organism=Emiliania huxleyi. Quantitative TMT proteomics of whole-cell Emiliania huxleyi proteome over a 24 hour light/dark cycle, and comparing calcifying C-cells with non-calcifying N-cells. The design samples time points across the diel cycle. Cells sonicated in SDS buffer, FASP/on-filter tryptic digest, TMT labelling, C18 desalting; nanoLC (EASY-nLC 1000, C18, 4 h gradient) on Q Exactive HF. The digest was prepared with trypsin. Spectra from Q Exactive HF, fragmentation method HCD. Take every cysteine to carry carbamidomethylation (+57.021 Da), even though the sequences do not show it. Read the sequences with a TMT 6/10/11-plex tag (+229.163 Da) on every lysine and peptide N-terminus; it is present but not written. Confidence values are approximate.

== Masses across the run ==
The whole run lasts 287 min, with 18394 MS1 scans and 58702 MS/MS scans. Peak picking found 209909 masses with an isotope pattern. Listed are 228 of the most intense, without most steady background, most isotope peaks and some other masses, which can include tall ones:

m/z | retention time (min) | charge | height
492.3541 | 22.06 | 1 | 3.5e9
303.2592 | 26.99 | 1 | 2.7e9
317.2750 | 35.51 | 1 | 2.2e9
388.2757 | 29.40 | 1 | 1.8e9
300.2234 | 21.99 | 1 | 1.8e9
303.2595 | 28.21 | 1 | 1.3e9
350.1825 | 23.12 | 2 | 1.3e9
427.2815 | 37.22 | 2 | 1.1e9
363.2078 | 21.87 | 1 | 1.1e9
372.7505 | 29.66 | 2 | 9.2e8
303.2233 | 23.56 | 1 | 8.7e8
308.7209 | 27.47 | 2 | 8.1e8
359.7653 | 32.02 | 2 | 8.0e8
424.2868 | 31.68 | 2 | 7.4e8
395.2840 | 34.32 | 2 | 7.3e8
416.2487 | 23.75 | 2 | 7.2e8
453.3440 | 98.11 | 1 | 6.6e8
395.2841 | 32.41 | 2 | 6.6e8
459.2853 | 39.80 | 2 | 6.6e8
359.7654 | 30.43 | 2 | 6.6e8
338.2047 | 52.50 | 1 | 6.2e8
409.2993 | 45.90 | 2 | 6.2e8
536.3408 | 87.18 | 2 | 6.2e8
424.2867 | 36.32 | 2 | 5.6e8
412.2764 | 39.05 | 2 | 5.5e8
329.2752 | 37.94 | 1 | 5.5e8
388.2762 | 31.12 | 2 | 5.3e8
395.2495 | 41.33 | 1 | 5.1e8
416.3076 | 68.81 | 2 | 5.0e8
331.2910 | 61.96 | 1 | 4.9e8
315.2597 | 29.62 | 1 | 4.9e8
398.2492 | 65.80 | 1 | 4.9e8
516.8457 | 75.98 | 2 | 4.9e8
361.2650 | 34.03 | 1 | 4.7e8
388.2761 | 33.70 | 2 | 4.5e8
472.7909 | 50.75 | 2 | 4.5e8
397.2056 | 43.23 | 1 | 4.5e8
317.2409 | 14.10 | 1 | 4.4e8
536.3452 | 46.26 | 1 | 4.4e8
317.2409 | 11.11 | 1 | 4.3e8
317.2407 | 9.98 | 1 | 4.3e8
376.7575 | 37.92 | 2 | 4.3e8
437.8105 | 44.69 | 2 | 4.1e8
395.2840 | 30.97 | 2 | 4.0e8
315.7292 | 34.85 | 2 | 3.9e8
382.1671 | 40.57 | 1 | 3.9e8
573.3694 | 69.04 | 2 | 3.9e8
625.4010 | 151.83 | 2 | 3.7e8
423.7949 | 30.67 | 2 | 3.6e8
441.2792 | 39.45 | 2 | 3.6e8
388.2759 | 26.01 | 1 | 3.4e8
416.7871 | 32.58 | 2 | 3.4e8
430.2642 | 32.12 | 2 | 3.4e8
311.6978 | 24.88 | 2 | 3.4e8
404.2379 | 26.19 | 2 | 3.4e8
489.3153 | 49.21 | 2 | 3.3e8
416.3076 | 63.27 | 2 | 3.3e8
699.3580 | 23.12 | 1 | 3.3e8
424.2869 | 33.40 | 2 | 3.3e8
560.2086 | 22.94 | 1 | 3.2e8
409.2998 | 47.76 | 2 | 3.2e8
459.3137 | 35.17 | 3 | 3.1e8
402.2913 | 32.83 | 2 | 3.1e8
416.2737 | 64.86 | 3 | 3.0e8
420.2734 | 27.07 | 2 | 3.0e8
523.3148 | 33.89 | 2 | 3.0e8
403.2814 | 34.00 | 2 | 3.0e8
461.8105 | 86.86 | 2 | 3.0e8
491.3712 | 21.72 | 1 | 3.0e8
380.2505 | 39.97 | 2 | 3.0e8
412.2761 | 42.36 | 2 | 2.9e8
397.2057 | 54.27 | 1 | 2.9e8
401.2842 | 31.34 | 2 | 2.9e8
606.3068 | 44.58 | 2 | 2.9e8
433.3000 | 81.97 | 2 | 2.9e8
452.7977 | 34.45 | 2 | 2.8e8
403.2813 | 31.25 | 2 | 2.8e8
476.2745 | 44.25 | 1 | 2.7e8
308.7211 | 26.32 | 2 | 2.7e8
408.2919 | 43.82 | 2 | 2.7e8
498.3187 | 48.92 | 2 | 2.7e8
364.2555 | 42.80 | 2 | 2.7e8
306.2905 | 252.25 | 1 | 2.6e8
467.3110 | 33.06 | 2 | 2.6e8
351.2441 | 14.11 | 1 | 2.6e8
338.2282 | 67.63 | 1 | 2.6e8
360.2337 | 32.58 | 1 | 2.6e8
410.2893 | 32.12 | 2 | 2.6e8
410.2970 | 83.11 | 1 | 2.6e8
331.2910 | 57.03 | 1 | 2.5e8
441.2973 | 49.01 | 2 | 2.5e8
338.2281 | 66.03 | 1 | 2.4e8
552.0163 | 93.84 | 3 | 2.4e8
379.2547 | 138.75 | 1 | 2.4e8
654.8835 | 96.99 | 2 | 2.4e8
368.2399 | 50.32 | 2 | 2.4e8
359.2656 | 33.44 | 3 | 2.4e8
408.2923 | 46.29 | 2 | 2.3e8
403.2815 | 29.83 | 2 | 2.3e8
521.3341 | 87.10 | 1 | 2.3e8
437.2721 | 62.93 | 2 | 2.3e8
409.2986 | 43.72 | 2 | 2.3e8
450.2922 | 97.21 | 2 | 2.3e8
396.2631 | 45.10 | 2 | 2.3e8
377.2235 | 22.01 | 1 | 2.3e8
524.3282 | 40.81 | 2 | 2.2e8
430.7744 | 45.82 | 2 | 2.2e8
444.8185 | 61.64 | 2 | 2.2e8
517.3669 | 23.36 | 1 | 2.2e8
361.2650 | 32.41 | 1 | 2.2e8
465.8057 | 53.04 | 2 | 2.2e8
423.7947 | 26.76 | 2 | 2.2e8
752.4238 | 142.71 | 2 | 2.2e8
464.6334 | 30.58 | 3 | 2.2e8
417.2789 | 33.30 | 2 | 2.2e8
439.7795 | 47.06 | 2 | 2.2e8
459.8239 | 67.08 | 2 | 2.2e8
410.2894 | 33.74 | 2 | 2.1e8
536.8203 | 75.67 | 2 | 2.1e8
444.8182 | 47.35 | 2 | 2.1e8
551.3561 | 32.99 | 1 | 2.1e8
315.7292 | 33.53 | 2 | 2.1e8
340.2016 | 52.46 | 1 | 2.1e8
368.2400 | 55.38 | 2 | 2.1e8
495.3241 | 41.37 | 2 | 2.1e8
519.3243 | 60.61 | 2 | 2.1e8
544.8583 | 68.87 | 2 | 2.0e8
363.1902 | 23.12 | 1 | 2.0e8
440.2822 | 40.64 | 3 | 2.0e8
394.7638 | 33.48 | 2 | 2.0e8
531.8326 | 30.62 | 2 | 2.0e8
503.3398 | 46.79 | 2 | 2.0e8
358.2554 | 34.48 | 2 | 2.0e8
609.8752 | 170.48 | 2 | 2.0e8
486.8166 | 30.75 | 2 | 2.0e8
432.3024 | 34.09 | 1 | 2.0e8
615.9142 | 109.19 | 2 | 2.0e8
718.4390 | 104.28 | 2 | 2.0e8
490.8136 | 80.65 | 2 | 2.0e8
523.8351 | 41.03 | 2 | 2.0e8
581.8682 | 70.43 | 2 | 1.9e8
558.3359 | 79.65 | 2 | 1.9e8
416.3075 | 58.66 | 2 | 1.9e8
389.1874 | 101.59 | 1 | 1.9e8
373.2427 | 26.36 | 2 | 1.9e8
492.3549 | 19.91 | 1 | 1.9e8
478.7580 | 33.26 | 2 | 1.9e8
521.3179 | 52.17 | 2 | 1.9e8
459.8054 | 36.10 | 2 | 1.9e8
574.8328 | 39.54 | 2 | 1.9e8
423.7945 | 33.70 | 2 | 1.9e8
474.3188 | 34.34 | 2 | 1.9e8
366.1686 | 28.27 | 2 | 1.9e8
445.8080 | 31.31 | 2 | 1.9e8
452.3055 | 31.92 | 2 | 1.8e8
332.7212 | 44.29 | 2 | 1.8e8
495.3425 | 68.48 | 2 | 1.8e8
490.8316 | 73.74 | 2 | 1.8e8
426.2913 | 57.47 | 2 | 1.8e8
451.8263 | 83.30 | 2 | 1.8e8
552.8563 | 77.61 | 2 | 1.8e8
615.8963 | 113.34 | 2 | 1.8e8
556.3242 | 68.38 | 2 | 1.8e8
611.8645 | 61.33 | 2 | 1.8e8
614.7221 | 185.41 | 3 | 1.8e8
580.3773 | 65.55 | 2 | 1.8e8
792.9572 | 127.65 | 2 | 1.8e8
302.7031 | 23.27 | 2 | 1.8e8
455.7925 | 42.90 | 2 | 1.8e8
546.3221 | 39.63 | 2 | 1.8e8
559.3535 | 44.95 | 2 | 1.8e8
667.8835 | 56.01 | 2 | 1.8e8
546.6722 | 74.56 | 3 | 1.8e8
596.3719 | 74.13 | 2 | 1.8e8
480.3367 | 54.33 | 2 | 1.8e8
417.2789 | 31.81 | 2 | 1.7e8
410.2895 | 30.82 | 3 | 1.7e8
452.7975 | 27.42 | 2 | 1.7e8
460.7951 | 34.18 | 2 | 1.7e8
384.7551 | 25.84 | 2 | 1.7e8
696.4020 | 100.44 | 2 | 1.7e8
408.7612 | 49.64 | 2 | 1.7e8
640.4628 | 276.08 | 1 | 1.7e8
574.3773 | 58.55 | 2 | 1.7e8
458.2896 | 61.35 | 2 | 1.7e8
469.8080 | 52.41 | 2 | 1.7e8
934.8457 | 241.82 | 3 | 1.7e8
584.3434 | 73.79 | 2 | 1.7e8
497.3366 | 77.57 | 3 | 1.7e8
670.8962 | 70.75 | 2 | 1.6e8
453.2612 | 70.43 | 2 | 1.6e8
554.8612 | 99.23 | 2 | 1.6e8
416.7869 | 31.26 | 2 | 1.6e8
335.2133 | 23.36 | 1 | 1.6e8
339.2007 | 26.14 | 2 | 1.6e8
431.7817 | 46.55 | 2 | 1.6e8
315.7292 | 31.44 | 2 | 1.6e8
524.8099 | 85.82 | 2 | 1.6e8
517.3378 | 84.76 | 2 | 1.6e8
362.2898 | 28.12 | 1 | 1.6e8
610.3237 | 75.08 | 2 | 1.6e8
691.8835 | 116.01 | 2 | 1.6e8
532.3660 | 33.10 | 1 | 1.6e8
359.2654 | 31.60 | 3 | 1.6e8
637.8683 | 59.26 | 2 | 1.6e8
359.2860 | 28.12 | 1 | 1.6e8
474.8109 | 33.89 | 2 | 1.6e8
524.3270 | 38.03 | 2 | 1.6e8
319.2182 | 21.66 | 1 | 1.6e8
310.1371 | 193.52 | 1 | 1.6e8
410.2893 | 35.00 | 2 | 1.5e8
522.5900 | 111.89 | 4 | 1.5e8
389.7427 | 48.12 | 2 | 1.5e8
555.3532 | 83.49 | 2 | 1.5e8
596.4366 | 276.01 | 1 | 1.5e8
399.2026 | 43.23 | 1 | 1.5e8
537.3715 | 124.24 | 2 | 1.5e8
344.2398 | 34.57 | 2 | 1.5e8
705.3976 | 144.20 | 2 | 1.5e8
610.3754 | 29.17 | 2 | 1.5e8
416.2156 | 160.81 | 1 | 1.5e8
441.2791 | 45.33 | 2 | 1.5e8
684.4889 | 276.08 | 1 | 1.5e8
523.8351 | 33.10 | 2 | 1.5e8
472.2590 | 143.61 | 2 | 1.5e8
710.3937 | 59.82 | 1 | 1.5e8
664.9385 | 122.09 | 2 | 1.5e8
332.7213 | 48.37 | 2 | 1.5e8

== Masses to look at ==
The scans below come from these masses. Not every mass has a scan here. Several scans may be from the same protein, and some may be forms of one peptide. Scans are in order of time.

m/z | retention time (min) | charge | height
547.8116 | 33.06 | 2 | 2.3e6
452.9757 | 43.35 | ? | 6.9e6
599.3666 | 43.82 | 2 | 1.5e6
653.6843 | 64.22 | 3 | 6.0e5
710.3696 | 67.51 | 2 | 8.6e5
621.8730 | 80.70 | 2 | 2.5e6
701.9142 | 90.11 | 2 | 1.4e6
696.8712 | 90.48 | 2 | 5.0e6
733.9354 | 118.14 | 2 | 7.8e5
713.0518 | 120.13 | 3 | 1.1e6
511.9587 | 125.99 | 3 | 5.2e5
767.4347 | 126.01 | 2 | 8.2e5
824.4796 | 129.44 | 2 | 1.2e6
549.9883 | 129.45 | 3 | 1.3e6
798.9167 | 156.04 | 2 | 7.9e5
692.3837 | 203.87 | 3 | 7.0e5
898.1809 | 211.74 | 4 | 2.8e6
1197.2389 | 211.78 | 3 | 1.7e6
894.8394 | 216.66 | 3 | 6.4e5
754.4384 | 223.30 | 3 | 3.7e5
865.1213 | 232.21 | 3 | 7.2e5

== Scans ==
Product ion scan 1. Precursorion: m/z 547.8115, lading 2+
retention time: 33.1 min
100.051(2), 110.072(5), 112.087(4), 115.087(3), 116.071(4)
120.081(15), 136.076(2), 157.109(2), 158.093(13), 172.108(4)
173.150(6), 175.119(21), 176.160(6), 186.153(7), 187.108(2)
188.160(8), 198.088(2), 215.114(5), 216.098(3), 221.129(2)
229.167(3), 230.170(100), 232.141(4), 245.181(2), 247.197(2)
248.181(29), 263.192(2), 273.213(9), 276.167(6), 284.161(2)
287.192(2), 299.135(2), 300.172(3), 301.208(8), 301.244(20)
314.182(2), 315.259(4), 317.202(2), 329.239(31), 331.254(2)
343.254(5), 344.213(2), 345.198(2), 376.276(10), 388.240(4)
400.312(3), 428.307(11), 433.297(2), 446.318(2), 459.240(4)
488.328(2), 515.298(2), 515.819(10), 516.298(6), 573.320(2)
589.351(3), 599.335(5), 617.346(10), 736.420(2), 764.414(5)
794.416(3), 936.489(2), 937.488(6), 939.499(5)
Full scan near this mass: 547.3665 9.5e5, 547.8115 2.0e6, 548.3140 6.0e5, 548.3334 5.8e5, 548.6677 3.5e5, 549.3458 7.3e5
Leading candidate: ASQTFVGR
Estimated probability: 0.99
Protein: Calponin-homology (CH) domain-containing protein (EMIHUDRAFT_448230, R1E1H8)
Annotation:
| m/z | ion |
|---|---|
| 112.087 | Imm-R-NH3 |
| 120.081 | Imm-F |
| 157.109 | y1-H2O |
| 158.093 | y1-NH3 |
| 175.119 | y1 |
| 215.114 | y2-NH3 |
| 230.170 | cleaved tag |
| 232.141 | y2 |
| 273.213 | a1 |
| 301.208 | b1 |
| 314.182 | y3-NH3 |
| 388.240 | b2 |
| 516.298 | b3 |
| 589.351 | a4 |
| 599.335 | b4-H2O |
| 617.346 | b4 |
| 736.420 | a5 |
| 764.414 | b5 |
| 794.416 | y7 |

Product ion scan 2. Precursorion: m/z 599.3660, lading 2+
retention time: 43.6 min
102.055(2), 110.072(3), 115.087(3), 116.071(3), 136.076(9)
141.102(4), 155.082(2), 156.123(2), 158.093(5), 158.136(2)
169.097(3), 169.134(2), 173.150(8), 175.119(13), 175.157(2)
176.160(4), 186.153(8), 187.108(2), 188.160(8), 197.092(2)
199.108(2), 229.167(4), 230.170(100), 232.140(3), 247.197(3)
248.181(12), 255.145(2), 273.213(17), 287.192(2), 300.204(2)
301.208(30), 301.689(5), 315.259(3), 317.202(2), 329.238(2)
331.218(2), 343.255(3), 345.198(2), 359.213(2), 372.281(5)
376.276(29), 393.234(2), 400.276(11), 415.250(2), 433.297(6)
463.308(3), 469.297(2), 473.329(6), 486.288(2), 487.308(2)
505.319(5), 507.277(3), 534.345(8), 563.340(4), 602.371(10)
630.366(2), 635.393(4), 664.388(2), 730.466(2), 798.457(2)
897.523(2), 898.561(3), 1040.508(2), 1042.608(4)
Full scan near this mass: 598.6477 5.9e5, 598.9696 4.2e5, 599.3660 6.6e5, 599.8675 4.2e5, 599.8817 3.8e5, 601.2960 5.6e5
Leading candidate: AVYTTGK
Estimated probability: 0.99
Protein: DNA replication licensing factor MCM7 (MCM7, R1C2G9)
Annotation:
| m/z | ion |
|---|---|
| 136.076 | Imm-Y |
| 230.170 | cleaved tag |
| 273.213 | a1 |
| 301.208 | b1 |
| 372.281 | a2 |
| 376.276 | y1 |
| 400.276 | b2 |
| 433.297 | y2 |
| 534.345 | y3 |
| 563.340 | b3 |
| 635.393 | y4 |
| 664.388 | b4 |
| 798.457 | y5 |
| 897.523 | y6 |

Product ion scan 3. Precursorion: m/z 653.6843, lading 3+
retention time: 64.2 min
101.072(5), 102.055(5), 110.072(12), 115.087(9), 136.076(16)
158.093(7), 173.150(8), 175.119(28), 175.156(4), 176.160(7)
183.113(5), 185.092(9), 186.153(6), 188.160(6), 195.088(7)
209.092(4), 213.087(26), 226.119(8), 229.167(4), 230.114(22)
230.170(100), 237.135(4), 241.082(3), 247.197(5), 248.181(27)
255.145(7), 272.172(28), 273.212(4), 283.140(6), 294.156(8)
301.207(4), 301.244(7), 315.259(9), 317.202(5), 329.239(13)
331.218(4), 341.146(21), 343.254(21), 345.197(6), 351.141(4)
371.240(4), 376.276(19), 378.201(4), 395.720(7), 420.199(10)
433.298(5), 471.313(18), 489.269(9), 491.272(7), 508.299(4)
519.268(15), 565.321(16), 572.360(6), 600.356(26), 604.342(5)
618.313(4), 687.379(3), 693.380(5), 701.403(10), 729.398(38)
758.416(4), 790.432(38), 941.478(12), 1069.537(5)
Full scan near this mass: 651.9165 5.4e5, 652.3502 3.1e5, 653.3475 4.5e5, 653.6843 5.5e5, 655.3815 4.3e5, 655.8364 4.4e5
Leading candidate: IQEEPDQVPQGHVPR with an M+1 precursor
Estimated probability: 0.99
Protein: DNA replication licensing factor MCM7 (MCM7, R1C2G9)
Annotation:
| m/z | ion |
|---|---|
| 101.072 | Imm-Q |
| 102.055 | Imm-E |
| 110.072 | Imm-H |
| 158.093 | y1-NH3 |
| 175.119 | y1 |
| 230.170 | cleaved tag |
| 255.145 | y2-NH3 |
| 272.172 | y2 |
| 283.140 | internal PQG |
| 294.156 | internal GHV |
| 315.259 | a1 |
| 341.146 | internal PDQ |
| 343.254 | b1 |
| 371.240 | y3 |
| 395.720 | y7++ |
| 420.199 | internal PQGH |
| 471.313 | b2 |
| 491.272 | y4-NH3 |
| 508.299 | y4 |
| 519.268 | internal PQGHV |
| 565.321 | y5 |
| 572.360 | a3 |
| 600.356 | b3 |
| 693.380 | y6 |
| 701.403 | a4 |
| 729.398 | b4 |
| 790.432 | y7 |
| 941.478 | b6 |
| 1069.537 | b7 |

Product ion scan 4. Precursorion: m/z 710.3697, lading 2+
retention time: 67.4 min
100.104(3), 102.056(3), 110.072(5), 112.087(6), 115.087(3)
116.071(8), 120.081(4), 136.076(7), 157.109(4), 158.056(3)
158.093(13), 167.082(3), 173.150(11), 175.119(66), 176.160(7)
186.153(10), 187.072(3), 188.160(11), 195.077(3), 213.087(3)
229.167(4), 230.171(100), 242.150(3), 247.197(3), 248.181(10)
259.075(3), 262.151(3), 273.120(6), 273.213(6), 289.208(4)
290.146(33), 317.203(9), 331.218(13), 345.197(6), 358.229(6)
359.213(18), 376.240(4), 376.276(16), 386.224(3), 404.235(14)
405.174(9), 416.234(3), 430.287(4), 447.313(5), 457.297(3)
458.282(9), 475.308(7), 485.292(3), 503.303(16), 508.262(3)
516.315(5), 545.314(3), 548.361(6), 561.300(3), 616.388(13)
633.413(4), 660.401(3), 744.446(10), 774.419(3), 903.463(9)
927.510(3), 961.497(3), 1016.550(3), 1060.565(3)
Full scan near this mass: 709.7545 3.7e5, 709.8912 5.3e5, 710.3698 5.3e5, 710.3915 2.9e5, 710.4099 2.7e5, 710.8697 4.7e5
Leading candidate: SSVLQVGDDDR
Estimated probability: 0.99
Protein: DNA replication licensing factor MCM7 (MCM7, R1C2G9)
Annotation:
| m/z | ion |
|---|---|
| 112.087 | Imm-R-NH3 |
| 157.109 | y1-H2O |
| 158.093 | y1-NH3 |
| 175.119 | y1 |
| 230.171 | cleaved tag |
| 273.120 | y2-NH3 |
| 289.208 | a1 |
| 290.146 | y2 |
| 317.203 | b1 |
| 376.240 | a2 |
| 386.224 | b2-H2O |
| 404.235 | b2 |
| 405.174 | y3 |
| 475.308 | a3 |
| 485.292 | b3-H2O |
| 503.303 | b3 |
| 616.388 | b4 |
| 744.446 | b5 |
Looks chimeric with: EVSTAGEIVER/2 at m/z 709.89, with b2 458.282, y4 516.315, b3 545.314, b6 774.419, b7 903.463, y9 961.497, b8 1016.550, y10 1060.565

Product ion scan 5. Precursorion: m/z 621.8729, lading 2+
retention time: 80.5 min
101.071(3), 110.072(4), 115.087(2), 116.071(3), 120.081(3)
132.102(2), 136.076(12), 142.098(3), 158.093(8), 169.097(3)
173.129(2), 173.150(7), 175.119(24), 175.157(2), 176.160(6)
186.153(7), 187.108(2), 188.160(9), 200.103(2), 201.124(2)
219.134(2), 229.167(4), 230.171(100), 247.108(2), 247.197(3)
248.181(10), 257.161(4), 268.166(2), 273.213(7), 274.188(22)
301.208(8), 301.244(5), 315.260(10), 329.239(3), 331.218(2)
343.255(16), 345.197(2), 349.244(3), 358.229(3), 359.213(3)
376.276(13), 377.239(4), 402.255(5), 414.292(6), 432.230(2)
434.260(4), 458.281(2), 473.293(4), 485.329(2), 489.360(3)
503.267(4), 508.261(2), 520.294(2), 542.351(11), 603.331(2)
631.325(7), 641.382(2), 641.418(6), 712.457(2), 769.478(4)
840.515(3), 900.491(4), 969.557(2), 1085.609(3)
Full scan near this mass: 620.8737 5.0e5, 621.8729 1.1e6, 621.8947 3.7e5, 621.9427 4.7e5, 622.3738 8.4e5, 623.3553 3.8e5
Leading candidate: LAQVAGAEVR
Estimated probability: 0.99
Protein: Calponin-homology (CH) domain-containing protein (EMIHUDRAFT_448230, R1E1H8)
Annotation:
| m/z | ion |
|---|---|
| 101.071 | Imm-Q |
| 158.093 | y1-NH3 |
| 175.119 | y1 |
| 200.103 | internal AGA |
| 230.171 | cleaved tag |
| 257.161 | y2-NH3 |
| 274.188 | y2 |
| 315.260 | a1 |
| 343.255 | b1 |
| 414.292 | b2 |
| 542.351 | b3 |
| 641.418 | b4 |
| 712.457 | b5 |
| 769.478 | b6 |
| 840.515 | b7 |
| 900.491 | y9 |
| 969.557 | b8 |

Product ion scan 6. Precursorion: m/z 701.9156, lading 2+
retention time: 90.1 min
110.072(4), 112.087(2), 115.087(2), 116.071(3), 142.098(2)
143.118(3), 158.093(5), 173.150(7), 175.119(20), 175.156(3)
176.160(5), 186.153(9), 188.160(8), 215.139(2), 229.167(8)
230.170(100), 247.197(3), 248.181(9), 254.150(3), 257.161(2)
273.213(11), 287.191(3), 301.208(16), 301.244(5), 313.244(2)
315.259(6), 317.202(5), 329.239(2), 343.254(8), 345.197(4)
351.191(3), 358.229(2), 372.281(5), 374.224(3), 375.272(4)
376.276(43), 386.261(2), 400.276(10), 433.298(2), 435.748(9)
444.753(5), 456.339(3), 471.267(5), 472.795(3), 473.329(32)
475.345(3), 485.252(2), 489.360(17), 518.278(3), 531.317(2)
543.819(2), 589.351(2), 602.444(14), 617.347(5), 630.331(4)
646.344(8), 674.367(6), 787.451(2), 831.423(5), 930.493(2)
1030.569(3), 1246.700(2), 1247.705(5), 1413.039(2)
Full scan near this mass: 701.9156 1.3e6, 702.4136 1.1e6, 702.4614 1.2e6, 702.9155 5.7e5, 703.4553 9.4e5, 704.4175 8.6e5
Leading candidate: GSSGVGLTAAVVR
Estimated probability: 0.90
Protein: DNA replication licensing factor MCM7 (MCM7, R1C2G9)
Annotation:
| m/z | ion |
|---|---|
| 112.087 | Imm-R-NH3 |
| 158.093 | y1-NH3 |
| 175.119 | y1 |
| 230.170 | cleaved tag |
| 257.161 | y2-NH3 |
| 287.191 | b1 |
| 374.224 | b2 |
| 518.278 | b4 |
| 589.351 | a5 |
| 617.347 | b5 |
| 674.367 | b6 |
| 787.451 | b7 |
| 1030.569 | b10 |

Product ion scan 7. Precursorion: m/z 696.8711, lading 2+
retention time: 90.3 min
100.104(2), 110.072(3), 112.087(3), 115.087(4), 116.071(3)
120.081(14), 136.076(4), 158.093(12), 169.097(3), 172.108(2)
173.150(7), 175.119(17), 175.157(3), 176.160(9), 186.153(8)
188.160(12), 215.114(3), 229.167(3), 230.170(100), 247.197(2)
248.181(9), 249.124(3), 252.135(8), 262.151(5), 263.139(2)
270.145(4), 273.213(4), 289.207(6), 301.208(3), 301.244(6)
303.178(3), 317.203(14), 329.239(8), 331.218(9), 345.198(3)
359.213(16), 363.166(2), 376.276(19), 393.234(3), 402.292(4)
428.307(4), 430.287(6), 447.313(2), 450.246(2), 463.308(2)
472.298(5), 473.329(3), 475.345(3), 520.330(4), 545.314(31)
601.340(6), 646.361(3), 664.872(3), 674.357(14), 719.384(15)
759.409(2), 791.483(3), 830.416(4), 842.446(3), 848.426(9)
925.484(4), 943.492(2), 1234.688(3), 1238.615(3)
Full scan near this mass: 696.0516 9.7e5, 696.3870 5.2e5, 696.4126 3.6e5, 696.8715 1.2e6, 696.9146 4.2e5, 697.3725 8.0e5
Leading candidate: SLDEPATFAGR
Estimated probability: 0.99
Protein: Histidine kinase/HSP90-like ATPase domain-containing protein (EHUX00137_LOCUS41615, A0A7S3X1I3)
Annotation:
| m/z | ion |
|---|---|
| 112.087 | Imm-R-NH3 |
| 120.081 | Imm-F |
| 158.093 | y1-NH3 |
| 175.119 | y1 |
| 215.114 | y2-NH3 |
| 230.170 | cleaved tag |
| 252.135 | internal PAT-H2O |
| 270.145 | internal PAT |
| 289.207 | a1 |
| 303.178 | y3 |
| 317.203 | b1 |
| 402.292 | a2 |
| 430.287 | b2 |
| 450.246 | y4 |
| 545.314 | b3 |
| 646.361 | a4 |
| 674.357 | b4 |
| 719.384 | y7 |
| 830.416 | y8-H2O |
| 842.446 | b6 |
| 848.426 | y8 |
| 925.484 | b7-H2O |
| 943.492 | b7 |

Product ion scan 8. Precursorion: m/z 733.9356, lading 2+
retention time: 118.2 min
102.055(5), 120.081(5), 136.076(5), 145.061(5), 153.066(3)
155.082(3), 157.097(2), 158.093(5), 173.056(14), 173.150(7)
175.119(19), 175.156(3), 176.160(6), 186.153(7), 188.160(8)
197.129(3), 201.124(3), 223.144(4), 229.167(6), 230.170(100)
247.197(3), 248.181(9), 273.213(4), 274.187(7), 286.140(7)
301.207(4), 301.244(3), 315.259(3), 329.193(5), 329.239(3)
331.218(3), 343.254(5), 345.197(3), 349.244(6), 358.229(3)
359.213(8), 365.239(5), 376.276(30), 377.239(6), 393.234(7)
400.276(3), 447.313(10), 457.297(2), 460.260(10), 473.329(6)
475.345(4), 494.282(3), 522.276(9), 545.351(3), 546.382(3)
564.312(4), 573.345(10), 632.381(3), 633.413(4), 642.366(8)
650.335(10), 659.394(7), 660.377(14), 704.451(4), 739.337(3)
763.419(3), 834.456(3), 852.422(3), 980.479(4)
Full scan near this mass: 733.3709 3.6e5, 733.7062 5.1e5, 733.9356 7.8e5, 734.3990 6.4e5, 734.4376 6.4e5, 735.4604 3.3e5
Leading candidate: YEQIASAVK
Estimated probability: 0.99
Protein: RRM domain-containing protein (EMIHUDRAFT_449346, R1DH65)
Annotation:
| m/z | ion |
|---|---|
| 102.055 | Imm-E |
| 136.076 | Imm-Y |
| 230.170 | cleaved tag |
| 365.239 | a1 |
| 376.276 | y1 |
| 393.234 | b1 |
| 475.345 | y2 |
| 494.282 | a2 |
| 522.276 | b2 |
| 546.382 | y3 |
| 633.413 | y4 |
| 650.335 | b3 |
| 704.451 | y5 |
| 763.419 | b4 |
| 834.456 | b5 |

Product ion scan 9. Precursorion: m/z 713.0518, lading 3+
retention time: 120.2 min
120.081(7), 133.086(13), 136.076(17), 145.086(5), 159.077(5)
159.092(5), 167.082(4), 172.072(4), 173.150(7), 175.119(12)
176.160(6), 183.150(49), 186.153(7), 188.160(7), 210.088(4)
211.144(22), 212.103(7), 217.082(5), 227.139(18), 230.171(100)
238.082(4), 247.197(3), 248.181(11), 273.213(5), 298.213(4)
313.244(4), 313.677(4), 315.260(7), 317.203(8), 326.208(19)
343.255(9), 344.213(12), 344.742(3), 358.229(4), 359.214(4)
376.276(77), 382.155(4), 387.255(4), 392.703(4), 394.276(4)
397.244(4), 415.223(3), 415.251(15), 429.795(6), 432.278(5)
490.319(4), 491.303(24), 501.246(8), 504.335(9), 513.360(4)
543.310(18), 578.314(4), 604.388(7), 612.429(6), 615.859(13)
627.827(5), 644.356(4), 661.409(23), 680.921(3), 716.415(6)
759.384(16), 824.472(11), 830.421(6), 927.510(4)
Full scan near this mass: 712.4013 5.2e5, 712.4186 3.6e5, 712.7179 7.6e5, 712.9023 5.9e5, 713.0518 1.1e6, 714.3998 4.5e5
Leading candidate: NAQTDANGTPLYGIDK with an M+1 precursor
Estimated probability: 0.99
Protein: Calponin-homology (CH) domain-containing protein (EMIHUDRAFT_448230, R1E1H8)
Annotation:
| m/z | ion |
|---|---|
| 136.076 | Imm-Y |
| 230.171 | cleaved tag |
| 344.213 | b1 |
| 376.276 | y1 |
| 387.255 | a2 |
| 397.244 | b2-H2O |
| 415.251 | b2 |
| 491.303 | y2 |
| 543.310 | b3 |
| 604.388 | y3 |
| 644.356 | b4 |
| 661.409 | y4 |
| 759.384 | b5 |
| 824.472 | y5 |
| 830.421 | b6 |

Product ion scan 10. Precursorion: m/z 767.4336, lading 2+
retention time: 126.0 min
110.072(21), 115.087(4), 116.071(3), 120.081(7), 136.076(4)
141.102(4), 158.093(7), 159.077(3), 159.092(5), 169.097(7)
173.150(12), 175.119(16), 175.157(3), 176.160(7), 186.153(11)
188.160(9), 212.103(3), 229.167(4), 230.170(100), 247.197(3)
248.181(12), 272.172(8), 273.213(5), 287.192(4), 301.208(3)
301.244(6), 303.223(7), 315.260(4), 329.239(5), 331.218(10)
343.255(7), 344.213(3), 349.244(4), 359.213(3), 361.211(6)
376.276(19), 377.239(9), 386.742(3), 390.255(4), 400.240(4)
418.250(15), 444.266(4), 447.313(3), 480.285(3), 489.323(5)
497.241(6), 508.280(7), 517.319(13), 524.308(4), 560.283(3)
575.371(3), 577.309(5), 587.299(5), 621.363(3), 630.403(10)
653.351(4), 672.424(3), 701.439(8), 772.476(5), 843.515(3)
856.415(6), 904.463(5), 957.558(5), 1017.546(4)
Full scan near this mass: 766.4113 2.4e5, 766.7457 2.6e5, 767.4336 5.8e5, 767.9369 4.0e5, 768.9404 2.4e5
Leading candidate: TSVLAAANPAFSR
Estimated probability: 0.99
Protein: DNA replication licensing factor MCM7 (MCM7, R1C2G9)
Annotation:
| m/z | ion |
|---|---|
| 120.081 | Imm-F |
| 158.093 | y1-NH3 |
| 175.119 | y1 |
| 230.170 | cleaved tag |
| 303.223 | a1 |
| 331.218 | b1 |
| 390.255 | a2 |
| 400.240 | b2-H2O |
| 418.250 | b2 |
| 489.323 | a3 |
| 517.319 | b3 |
| 560.283 | y5-NH3 |
| 577.309 | y5 |
| 630.403 | b4 |
| 701.439 | b5 |
| 772.476 | b6 |
| 843.515 | b7 |
| 904.463 | y9 |
| 957.558 | b8 |
| 1017.546 | y10 |

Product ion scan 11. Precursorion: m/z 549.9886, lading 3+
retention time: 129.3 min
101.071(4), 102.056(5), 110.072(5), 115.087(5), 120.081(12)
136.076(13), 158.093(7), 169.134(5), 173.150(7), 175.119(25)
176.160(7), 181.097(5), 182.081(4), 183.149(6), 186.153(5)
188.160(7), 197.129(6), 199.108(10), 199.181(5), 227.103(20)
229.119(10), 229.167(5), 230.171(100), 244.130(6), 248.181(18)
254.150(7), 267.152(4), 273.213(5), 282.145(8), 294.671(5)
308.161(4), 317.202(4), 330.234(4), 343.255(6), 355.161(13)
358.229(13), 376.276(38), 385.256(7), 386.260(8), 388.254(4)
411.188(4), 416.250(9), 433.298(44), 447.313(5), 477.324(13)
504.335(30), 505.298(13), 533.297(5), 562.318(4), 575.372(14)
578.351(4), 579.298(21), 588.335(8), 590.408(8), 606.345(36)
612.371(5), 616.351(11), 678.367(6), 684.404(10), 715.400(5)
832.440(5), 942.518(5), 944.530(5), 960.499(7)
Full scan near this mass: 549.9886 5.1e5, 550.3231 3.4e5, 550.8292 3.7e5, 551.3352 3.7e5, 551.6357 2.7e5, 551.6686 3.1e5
Leading candidate: QFTPEQLAAGK
Estimated probability: 0.99
Protein: Calponin-homology (CH) domain-containing protein (EMIHUDRAFT_448230, R1E1H8)
Annotation:
| m/z | ion |
|---|---|
| 101.071 | Imm-Q |
| 102.056 | Imm-E |
| 120.081 | Imm-F |
| 230.171 | cleaved tag |
| 330.234 | a1 |
| 355.161 | internal PEQ |
| 358.229 | b1 |
| 376.276 | y1 |
| 433.298 | y2 |
| 504.335 | y3 |
| 505.298 | b2 |
| 575.372 | y4 |
| 578.351 | a3 |
| 588.335 | b3-H2O |
| 606.345 | b3 |
| 832.440 | b5 |
| 960.499 | b6 |

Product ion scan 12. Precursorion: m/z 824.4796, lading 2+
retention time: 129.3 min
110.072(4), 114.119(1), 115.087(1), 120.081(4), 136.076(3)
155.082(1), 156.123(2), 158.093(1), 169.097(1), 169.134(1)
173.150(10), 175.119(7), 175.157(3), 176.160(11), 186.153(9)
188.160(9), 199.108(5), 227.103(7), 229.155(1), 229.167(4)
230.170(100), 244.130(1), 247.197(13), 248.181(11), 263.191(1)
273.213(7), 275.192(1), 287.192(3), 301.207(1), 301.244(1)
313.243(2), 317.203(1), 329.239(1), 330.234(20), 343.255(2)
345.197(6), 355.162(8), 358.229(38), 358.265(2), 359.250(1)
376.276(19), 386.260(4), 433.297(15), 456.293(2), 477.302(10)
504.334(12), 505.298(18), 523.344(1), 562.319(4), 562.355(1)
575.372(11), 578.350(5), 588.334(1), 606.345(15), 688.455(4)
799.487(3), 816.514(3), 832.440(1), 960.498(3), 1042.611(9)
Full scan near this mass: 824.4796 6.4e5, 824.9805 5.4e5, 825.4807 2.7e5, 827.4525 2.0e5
The same neutral mass as scan 11, at another charge and at about the same time. The peaks in common include scan 11's b2, b3, b5, b6, y1, y2, y3 and y4.
Leading candidate: QFTPEQLAAGK
Estimated probability: 0.99
Protein: Calponin-homology (CH) domain-containing protein (EMIHUDRAFT_448230, R1E1H8)
Annotation:
| m/z | ion |
|---|---|
| 120.081 | Imm-F |
| 199.108 | internal TP |
| 227.103 | internal PE |
| 230.170 | cleaved tag |
| 330.234 | a1 |
| 355.162 | internal PEQ |
| 358.229 | b1 |
| 358.265 | y1-H2O |
| 359.250 | y1-NH3 |
| 376.276 | y1 |
| 433.297 | y2 |
| 477.302 | a2 |
| 504.334 | y3 |
| 505.298 | b2 |
| 575.372 | y4 |
| 578.350 | a3 |
| 588.334 | b3-H2O |
| 606.345 | b3 |
| 688.455 | y5 |
| 799.487 | y6-NH3 |
| 816.514 | y6 |
| 832.440 | b5 |
| 960.498 | b6 |
| 1042.611 | y8 |

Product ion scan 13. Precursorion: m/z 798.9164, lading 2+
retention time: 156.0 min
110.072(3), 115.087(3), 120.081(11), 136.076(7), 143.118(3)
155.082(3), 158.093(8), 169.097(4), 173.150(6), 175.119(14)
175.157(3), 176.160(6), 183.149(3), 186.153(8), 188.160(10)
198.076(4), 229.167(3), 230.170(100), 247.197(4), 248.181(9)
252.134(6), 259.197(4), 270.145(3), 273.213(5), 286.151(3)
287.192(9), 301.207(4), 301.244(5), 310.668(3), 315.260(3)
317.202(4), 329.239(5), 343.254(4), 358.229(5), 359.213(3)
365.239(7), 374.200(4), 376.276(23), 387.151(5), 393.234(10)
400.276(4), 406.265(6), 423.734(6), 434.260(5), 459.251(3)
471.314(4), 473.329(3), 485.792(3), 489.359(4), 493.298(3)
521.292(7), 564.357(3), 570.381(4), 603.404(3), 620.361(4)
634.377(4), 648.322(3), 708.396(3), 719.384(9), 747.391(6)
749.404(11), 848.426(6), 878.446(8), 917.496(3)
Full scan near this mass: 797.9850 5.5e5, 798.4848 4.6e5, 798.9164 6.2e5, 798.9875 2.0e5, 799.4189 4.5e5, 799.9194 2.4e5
Compared with scan 7, the neutral mass is about 204.09 Da heavier. Shared peaks include scan 7's y1, y7 and y8. Shifted by that mass: scan 7's b1 to 521.292 (b3 here), b2 to 634.377 (b4 here), b3 to 749.404 (b5 here), b4 to 878.446 (b6 here).
Leading candidate: GFSLDEPATFAGR
Estimated probability: 0.99
Protein: Histidine kinase/HSP90-like ATPase domain-containing protein (EHUX00137_LOCUS41615, A0A7S3X1I3)
Annotation:
| m/z | ion |
|---|---|
| 120.081 | Imm-F |
| 158.093 | y1-NH3 |
| 175.119 | y1 |
| 230.170 | cleaved tag |
| 252.134 | internal PAT-H2O |
| 259.197 | a1 |
| 270.145 | internal PAT |
| 286.151 | y3-NH3 |
| 287.192 | b1 |
| 406.265 | a2 |
| 434.260 | b2 |
| 493.298 | a3 |
| 521.292 | b3 |
| 634.377 | b4 |
| 719.384 | y7 |
| 749.404 | b5 |
| 848.426 | y8 |
| 878.446 | b6 |

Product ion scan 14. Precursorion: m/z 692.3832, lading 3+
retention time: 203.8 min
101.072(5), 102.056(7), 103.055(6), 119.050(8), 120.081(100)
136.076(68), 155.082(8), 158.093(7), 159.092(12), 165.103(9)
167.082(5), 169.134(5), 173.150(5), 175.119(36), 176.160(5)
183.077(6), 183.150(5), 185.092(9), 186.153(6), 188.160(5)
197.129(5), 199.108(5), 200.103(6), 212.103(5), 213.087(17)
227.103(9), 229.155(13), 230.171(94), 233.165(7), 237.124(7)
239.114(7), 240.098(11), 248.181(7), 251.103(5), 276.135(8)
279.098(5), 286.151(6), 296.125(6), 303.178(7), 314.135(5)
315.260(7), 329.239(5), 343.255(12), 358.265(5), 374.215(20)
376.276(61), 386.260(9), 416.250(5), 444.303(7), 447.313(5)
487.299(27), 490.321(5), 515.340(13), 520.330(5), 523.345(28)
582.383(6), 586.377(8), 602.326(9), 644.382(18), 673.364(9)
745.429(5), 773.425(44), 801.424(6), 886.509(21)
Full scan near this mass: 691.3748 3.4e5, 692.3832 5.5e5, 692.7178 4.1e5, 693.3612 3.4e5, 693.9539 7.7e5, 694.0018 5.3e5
Leading candidate: LTAEEILFQQADIAQR
Estimated probability: 0.99
Protein: Uncharacterized protein (EMIHUDRAFT_244533, R1DRH1)
Annotation:
| m/z | ion |
|---|---|
| 101.072 | Imm-Q |
| 102.056 | Imm-E |
| 120.081 | Imm-F |
| 158.093 | y1-NH3 |
| 175.119 | y1 |
| 230.171 | cleaved tag |
| 286.151 | y2-NH3 |
| 303.178 | y2 |
| 315.260 | a1 |
| 343.255 | b1 |
| 374.215 | y3 |
| 444.303 | b2 |
| 487.299 | y4 |
| 515.340 | b3 |
| 602.326 | y5 |
| 644.382 | b4 |
| 673.364 | y6 |
| 745.429 | a5 |
| 773.425 | b5 |
| 801.424 | y7 |
| 886.509 | b6 |

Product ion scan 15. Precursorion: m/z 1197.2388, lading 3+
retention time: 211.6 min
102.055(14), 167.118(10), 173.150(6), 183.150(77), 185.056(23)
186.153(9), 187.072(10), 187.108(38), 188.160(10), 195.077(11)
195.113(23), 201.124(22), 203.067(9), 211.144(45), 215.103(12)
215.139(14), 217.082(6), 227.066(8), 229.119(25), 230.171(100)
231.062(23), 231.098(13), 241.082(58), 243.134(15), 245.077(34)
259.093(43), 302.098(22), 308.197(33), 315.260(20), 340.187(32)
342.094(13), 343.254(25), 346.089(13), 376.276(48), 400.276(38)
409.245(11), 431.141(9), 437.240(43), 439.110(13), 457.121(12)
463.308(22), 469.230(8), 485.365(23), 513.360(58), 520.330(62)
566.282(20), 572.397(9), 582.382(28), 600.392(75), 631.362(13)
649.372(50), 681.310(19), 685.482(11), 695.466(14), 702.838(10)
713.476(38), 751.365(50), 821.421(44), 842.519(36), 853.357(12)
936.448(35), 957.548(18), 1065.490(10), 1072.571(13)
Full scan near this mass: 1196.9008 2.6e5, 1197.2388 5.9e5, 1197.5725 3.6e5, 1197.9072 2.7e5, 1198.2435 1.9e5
Leading candidate: LGLSIEDDDEADDVEELPPLEEDGDEGSK with an M+1 precursor
Estimated probability: 0.99
Protein: Histidine kinase/HSP90-like ATPase domain-containing protein (EHUX00137_LOCUS41615, A0A7S3X1I3)
Annotation:
| m/z | ion |
|---|---|
| 102.055 | Imm-E |
| 167.118 | internal PP-CO |
| 183.150 | internal LP-CO |
| 187.072 | internal AD |
| 187.108 | internal DV-CO |
| 195.113 | internal PP |
| 201.124 | internal LS |
| 203.067 | internal DD-CO |
| 211.144 | internal LP |
| 215.103 | internal DV |
| 215.139 | internal IE-CO |
| 217.082 | internal ED-CO |
| 227.066 | internal ED-H2O |
| 229.119 | internal VE |
| 230.171 | cleaved tag |
| 231.062 | internal DD |
| 231.098 | internal EE-CO |
| 241.082 | internal EE-H2O |
| 243.134 | internal IE |
| 245.077 | internal ED |
| 259.093 | internal EE |
| 302.098 | internal ADD |
| 308.197 | internal LPP |
| 315.260 | a1 |
| 340.187 | internal ELP |
| 343.254 | b1 |
| 346.089 | internal DDD |
| 376.276 | y1 |
| 400.276 | b2 |
| 431.141 | internal DDEA |
| 437.240 | internal ELPP |
| 463.308 | y2 |
| 469.230 | internal EELP |
| 485.365 | a3 |
| 513.360 | b3 |
| 520.330 | y3 |
| 566.282 | internal PPLEE |
| 572.397 | a4 |
| 582.382 | b4-H2O |
| 600.392 | b4 |
| 631.362 | y4-H2O |
| 649.372 | y4 |
| 681.310 | internal PPLEED |
| 685.482 | a5 |
| 695.466 | b5-H2O |
| 702.838 | y11++ |
| 713.476 | b5 |
| 751.365 | y12++ |
| 821.421 | y6 |
| 842.519 | b6 |
| 936.448 | y7 |
| 957.548 | b7 |
| 1065.490 | y8 |
| 1072.571 | b8 |

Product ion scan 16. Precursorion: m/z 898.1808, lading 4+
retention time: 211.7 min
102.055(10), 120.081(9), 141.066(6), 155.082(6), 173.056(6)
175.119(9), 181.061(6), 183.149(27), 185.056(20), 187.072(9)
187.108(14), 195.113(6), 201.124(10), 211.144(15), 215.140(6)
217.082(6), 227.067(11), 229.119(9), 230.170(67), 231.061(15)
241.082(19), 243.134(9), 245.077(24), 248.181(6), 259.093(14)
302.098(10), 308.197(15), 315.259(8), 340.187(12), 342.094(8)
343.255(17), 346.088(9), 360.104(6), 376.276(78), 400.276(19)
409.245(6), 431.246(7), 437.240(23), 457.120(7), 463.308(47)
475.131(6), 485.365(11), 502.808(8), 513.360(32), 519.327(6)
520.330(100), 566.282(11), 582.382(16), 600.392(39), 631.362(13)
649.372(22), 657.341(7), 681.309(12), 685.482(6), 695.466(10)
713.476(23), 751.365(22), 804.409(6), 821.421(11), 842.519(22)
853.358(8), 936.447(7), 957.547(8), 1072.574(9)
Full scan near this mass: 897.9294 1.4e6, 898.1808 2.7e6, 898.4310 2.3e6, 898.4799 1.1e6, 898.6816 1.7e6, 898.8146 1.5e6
Leading candidate: LGLSIEDDDEADDVEELPPLEEDGDEGSK with an M+1 precursor
Estimated probability: 0.99
Protein: Histidine kinase/HSP90-like ATPase domain-containing protein (EHUX00137_LOCUS41615, A0A7S3X1I3)
Annotation:
| m/z | ion |
|---|---|
| 102.055 | Imm-E |
| 173.056 | internal DG |
| 183.149 | internal LP-CO |
| 187.072 | internal AD |
| 195.113 | internal PP |
| 201.124 | internal LS |
| 211.144 | internal LP |
| 215.140 | internal IE-CO |
| 217.082 | internal ED-CO |
| 227.067 | internal ED-H2O |
| 229.119 | internal VE |
| 230.170 | cleaved tag |
| 231.061 | internal DD |
| 241.082 | internal EE-H2O |
| 243.134 | internal IE |
| 245.077 | internal ED |
| 259.093 | internal EE |
| 302.098 | internal ADD |
| 308.197 | internal LPP |
| 315.259 | a1 |
| 340.187 | internal ELP |
| 342.094 | internal EDD-H2O |
| 343.255 | b1 |
| 346.088 | internal DDD |
| 360.104 | internal EDD |
| 376.276 | y1 |
| 400.276 | b2 |
| 437.240 | internal ELPP |
| 463.308 | y2 |
| 475.131 | internal EDDD |
| 485.365 | a3 |
| 513.360 | b3 |
| 520.330 | y3 |
| 566.282 | internal PPLEE |
| 582.382 | b4-H2O |
| 600.392 | b4 |
| 631.362 | y4-H2O |
| 649.372 | y4 |
| 681.309 | internal PPLEED |
| 685.482 | a5 |
| 695.466 | b5-H2O |
| 713.476 | b5 |
| 751.365 | y12++ |
| 821.421 | y6 |
| 842.519 | b6 |
| 936.447 | y7 |
| 957.547 | b7 |
| 1072.574 | b8 |

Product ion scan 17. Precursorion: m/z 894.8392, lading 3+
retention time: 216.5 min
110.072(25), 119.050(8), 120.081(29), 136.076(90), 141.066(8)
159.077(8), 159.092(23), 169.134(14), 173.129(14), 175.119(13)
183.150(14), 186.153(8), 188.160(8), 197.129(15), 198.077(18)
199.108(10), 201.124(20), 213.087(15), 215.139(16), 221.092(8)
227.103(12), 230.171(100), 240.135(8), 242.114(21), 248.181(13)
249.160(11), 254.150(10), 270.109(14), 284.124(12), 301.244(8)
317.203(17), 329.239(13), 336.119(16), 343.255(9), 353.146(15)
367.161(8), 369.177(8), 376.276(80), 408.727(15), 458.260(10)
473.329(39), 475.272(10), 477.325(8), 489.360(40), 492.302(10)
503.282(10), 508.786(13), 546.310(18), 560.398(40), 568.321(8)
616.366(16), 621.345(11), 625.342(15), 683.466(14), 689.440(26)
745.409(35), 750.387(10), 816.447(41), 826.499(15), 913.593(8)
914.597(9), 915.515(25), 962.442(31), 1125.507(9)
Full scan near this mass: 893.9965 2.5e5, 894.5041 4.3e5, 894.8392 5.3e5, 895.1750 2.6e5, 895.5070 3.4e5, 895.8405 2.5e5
Leading candidate: SWLEAVTGTALPEGTLHEALK with an M+1 precursor
Estimated probability: 0.99
Protein: Calponin-homology (CH) domain-containing protein (EMIHUDRAFT_448230, R1E1H8)
Annotation:
| m/z | ion |
|---|---|
| 110.072 | Imm-H |
| 159.092 | Imm-W |
| 230.171 | cleaved tag |
| 284.124 | internal PEG |
| 317.203 | b1 |
| 376.276 | y1 |
| 489.360 | y2 |
| 503.282 | b2 |
| 560.398 | y3 |
| 616.366 | b3 |
| 689.440 | y4 |
| 745.409 | b4 |
| 816.447 | b5 |
| 826.499 | y5 |
| 915.515 | b6 |

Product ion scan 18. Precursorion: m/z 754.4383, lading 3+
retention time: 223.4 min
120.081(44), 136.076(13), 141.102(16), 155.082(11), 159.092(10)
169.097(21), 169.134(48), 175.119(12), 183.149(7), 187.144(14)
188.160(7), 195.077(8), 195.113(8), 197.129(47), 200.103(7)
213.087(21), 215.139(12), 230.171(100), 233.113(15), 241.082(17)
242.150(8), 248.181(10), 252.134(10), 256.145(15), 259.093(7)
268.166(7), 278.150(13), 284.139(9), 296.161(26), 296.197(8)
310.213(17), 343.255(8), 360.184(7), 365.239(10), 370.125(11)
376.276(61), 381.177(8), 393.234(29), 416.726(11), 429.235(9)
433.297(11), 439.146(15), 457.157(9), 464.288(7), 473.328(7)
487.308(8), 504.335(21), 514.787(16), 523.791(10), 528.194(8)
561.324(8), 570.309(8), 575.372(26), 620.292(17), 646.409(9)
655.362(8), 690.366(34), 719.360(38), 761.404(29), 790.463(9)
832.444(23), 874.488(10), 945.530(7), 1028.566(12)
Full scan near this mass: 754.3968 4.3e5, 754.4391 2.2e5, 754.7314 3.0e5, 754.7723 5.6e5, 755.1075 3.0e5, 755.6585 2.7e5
Leading candidate: DM(ox)GAVLLTLQALGSAAQK
Estimated probability: 0.99
Protein: Calponin-homology (CH) domain-containing protein (EMIHUDRAFT_448230, R1E1H8)
Annotation:
| m/z | ion |
|---|---|
| 230.171 | cleaved tag |
| 242.150 | internal ALG |
| 376.276 | y1 |
| 487.308 | y2-NH3 |
| 504.335 | y2 |
| 575.372 | y3 |
| 620.292 | b4 |
| 646.409 | y4 |
| 655.362 | b5-CH4SO |
| 719.360 | b5 |
| 790.463 | y6 |
| 832.444 | b6 |
| 945.530 | b7 |
| 1028.566 | b8-H2O |

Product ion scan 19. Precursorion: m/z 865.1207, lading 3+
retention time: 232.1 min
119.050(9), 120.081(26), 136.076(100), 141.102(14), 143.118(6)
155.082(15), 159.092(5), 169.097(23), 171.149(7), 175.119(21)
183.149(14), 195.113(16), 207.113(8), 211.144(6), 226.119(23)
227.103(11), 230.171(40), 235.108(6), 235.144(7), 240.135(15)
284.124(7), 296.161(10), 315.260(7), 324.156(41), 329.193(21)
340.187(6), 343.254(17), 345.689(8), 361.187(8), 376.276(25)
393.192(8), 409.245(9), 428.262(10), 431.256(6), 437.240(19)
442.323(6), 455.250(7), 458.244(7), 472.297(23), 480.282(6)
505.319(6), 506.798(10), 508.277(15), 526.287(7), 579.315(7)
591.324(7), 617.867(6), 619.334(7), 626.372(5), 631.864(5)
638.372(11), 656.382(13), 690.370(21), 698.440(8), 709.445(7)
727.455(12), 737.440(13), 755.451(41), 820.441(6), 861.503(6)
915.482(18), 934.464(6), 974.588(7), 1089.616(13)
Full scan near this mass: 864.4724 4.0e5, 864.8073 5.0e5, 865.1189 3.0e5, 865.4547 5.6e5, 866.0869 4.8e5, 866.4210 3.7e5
Leading candidate: IEPSVPPELAAYVVDEYVAM(ox)R
Estimated probability: 0.85
Alternatives: something else [0.15]
Protein: DNA replication licensing factor MCM7 (MCM7, R1C2G9)
Annotation:
| m/z | ion |
|---|---|
| 136.076 | Imm-Y |
| 175.119 | y1 |
| 230.171 | cleaved tag |
| 315.260 | a1 |
| 324.156 | internal PPE |
| 329.193 | y3-CH4SO |
| 340.187 | internal PEL |
| 343.254 | b1 |
| 393.192 | y3 |
| 428.262 | y4-CH4SO |
| 437.240 | internal PPEL |
| 472.297 | b2 |
| 508.277 | internal PPELA |
| 579.315 | internal PPELAA |
| 591.324 | y5-CH4SO |
| 638.372 | b4-H2O |
| 656.382 | b4 |
| 727.455 | a5 |
| 737.440 | b5-H2O |
| 755.451 | b5 |
| 934.464 | y8-CH4SO |

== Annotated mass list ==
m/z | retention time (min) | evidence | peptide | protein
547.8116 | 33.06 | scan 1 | ASQTFVGR | Calponin-homology (CH) domain-containing protein (R1E1H8)
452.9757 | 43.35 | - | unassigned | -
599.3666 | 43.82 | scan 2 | AVYTTGK | MCM7
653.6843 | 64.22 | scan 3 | IQEEPDQVPQGHVPR with an M+1 precursor | MCM7
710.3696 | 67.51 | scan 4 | SSVLQVGDDDR | MCM7
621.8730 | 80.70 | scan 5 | LAQVAGAEVR | Calponin-homology (CH) domain-containing protein (R1E1H8)
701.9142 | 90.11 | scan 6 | GSSGVGLTAAVVR | MCM7
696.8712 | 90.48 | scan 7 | SLDEPATFAGR | Histidine kinase/HSP90-like ATPase domain-containing protein (A0A7S3X1I3)
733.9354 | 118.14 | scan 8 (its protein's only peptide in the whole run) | YEQIASAVK | RRM domain-containing protein (R1DH65) (rests on one peptide)
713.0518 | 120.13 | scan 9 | NAQTDANGTPLYGIDK with an M+1 precursor | Calponin-homology (CH) domain-containing protein (R1E1H8)
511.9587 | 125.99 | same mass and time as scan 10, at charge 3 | TSVLAAANPAFSR | MCM7
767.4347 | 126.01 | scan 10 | TSVLAAANPAFSR | MCM7
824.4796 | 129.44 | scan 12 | QFTPEQLAAGK | Calponin-homology (CH) domain-containing protein (R1E1H8)
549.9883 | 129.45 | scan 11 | QFTPEQLAAGK | Calponin-homology (CH) domain-containing protein (R1E1H8)
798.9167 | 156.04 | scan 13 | GFSLDEPATFAGR | Histidine kinase/HSP90-like ATPase domain-containing protein (A0A7S3X1I3)
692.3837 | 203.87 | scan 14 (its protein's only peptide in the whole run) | LTAEEILFQQADIAQR | Uncharacterized protein (R1DRH1) (rests on one peptide)
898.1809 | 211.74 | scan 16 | LGLSIEDDDEADDVEELPPLEEDGDEGSK with an M+1 precursor | Histidine kinase/HSP90-like ATPase domain-containing protein (A0A7S3X1I3)
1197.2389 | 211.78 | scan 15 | LGLSIEDDDEADDVEELPPLEEDGDEGSK with an M+1 precursor | Histidine kinase/HSP90-like ATPase domain-containing protein (A0A7S3X1I3)
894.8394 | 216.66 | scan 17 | SWLEAVTGTALPEGTLHEALK with an M+1 precursor | Calponin-homology (CH) domain-containing protein (R1E1H8)
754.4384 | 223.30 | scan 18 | DM(ox)GAVLLTLQALGSAAQK | Calponin-homology (CH) domain-containing protein (R1E1H8)
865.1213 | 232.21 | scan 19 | IEPSVPPELAAYVVDEYVAM(ox)R | MCM7

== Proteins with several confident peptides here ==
- Scans 1, 5, 9, 11, 12, 17 and 18: 6 peptides of Calponin-homology (CH) domain-containing protein (EMIHUDRAFT_448230, R1E1H8). These scans cover residues 13-28, 55-75, 114-131, 134-152 and 218-227 of its 236 residues.
- Scans 2, 3, 4, 6, 10 and 19: 6 peptides of DNA replication licensing factor MCM7 (MCM7, R1C2G9). These scans cover residues 172-186, 317-336, 398-410, 485-505 and 560-570 of its 651 residues.
- Scans 7, 13, 15 and 16: 3 peptides of Histidine kinase/HSP90-like ATPase domain-containing protein (EHUX00137_LOCUS41615, A0A7S3X1I3). These scans cover residues 667-679 and 686-714 of its 719 residues.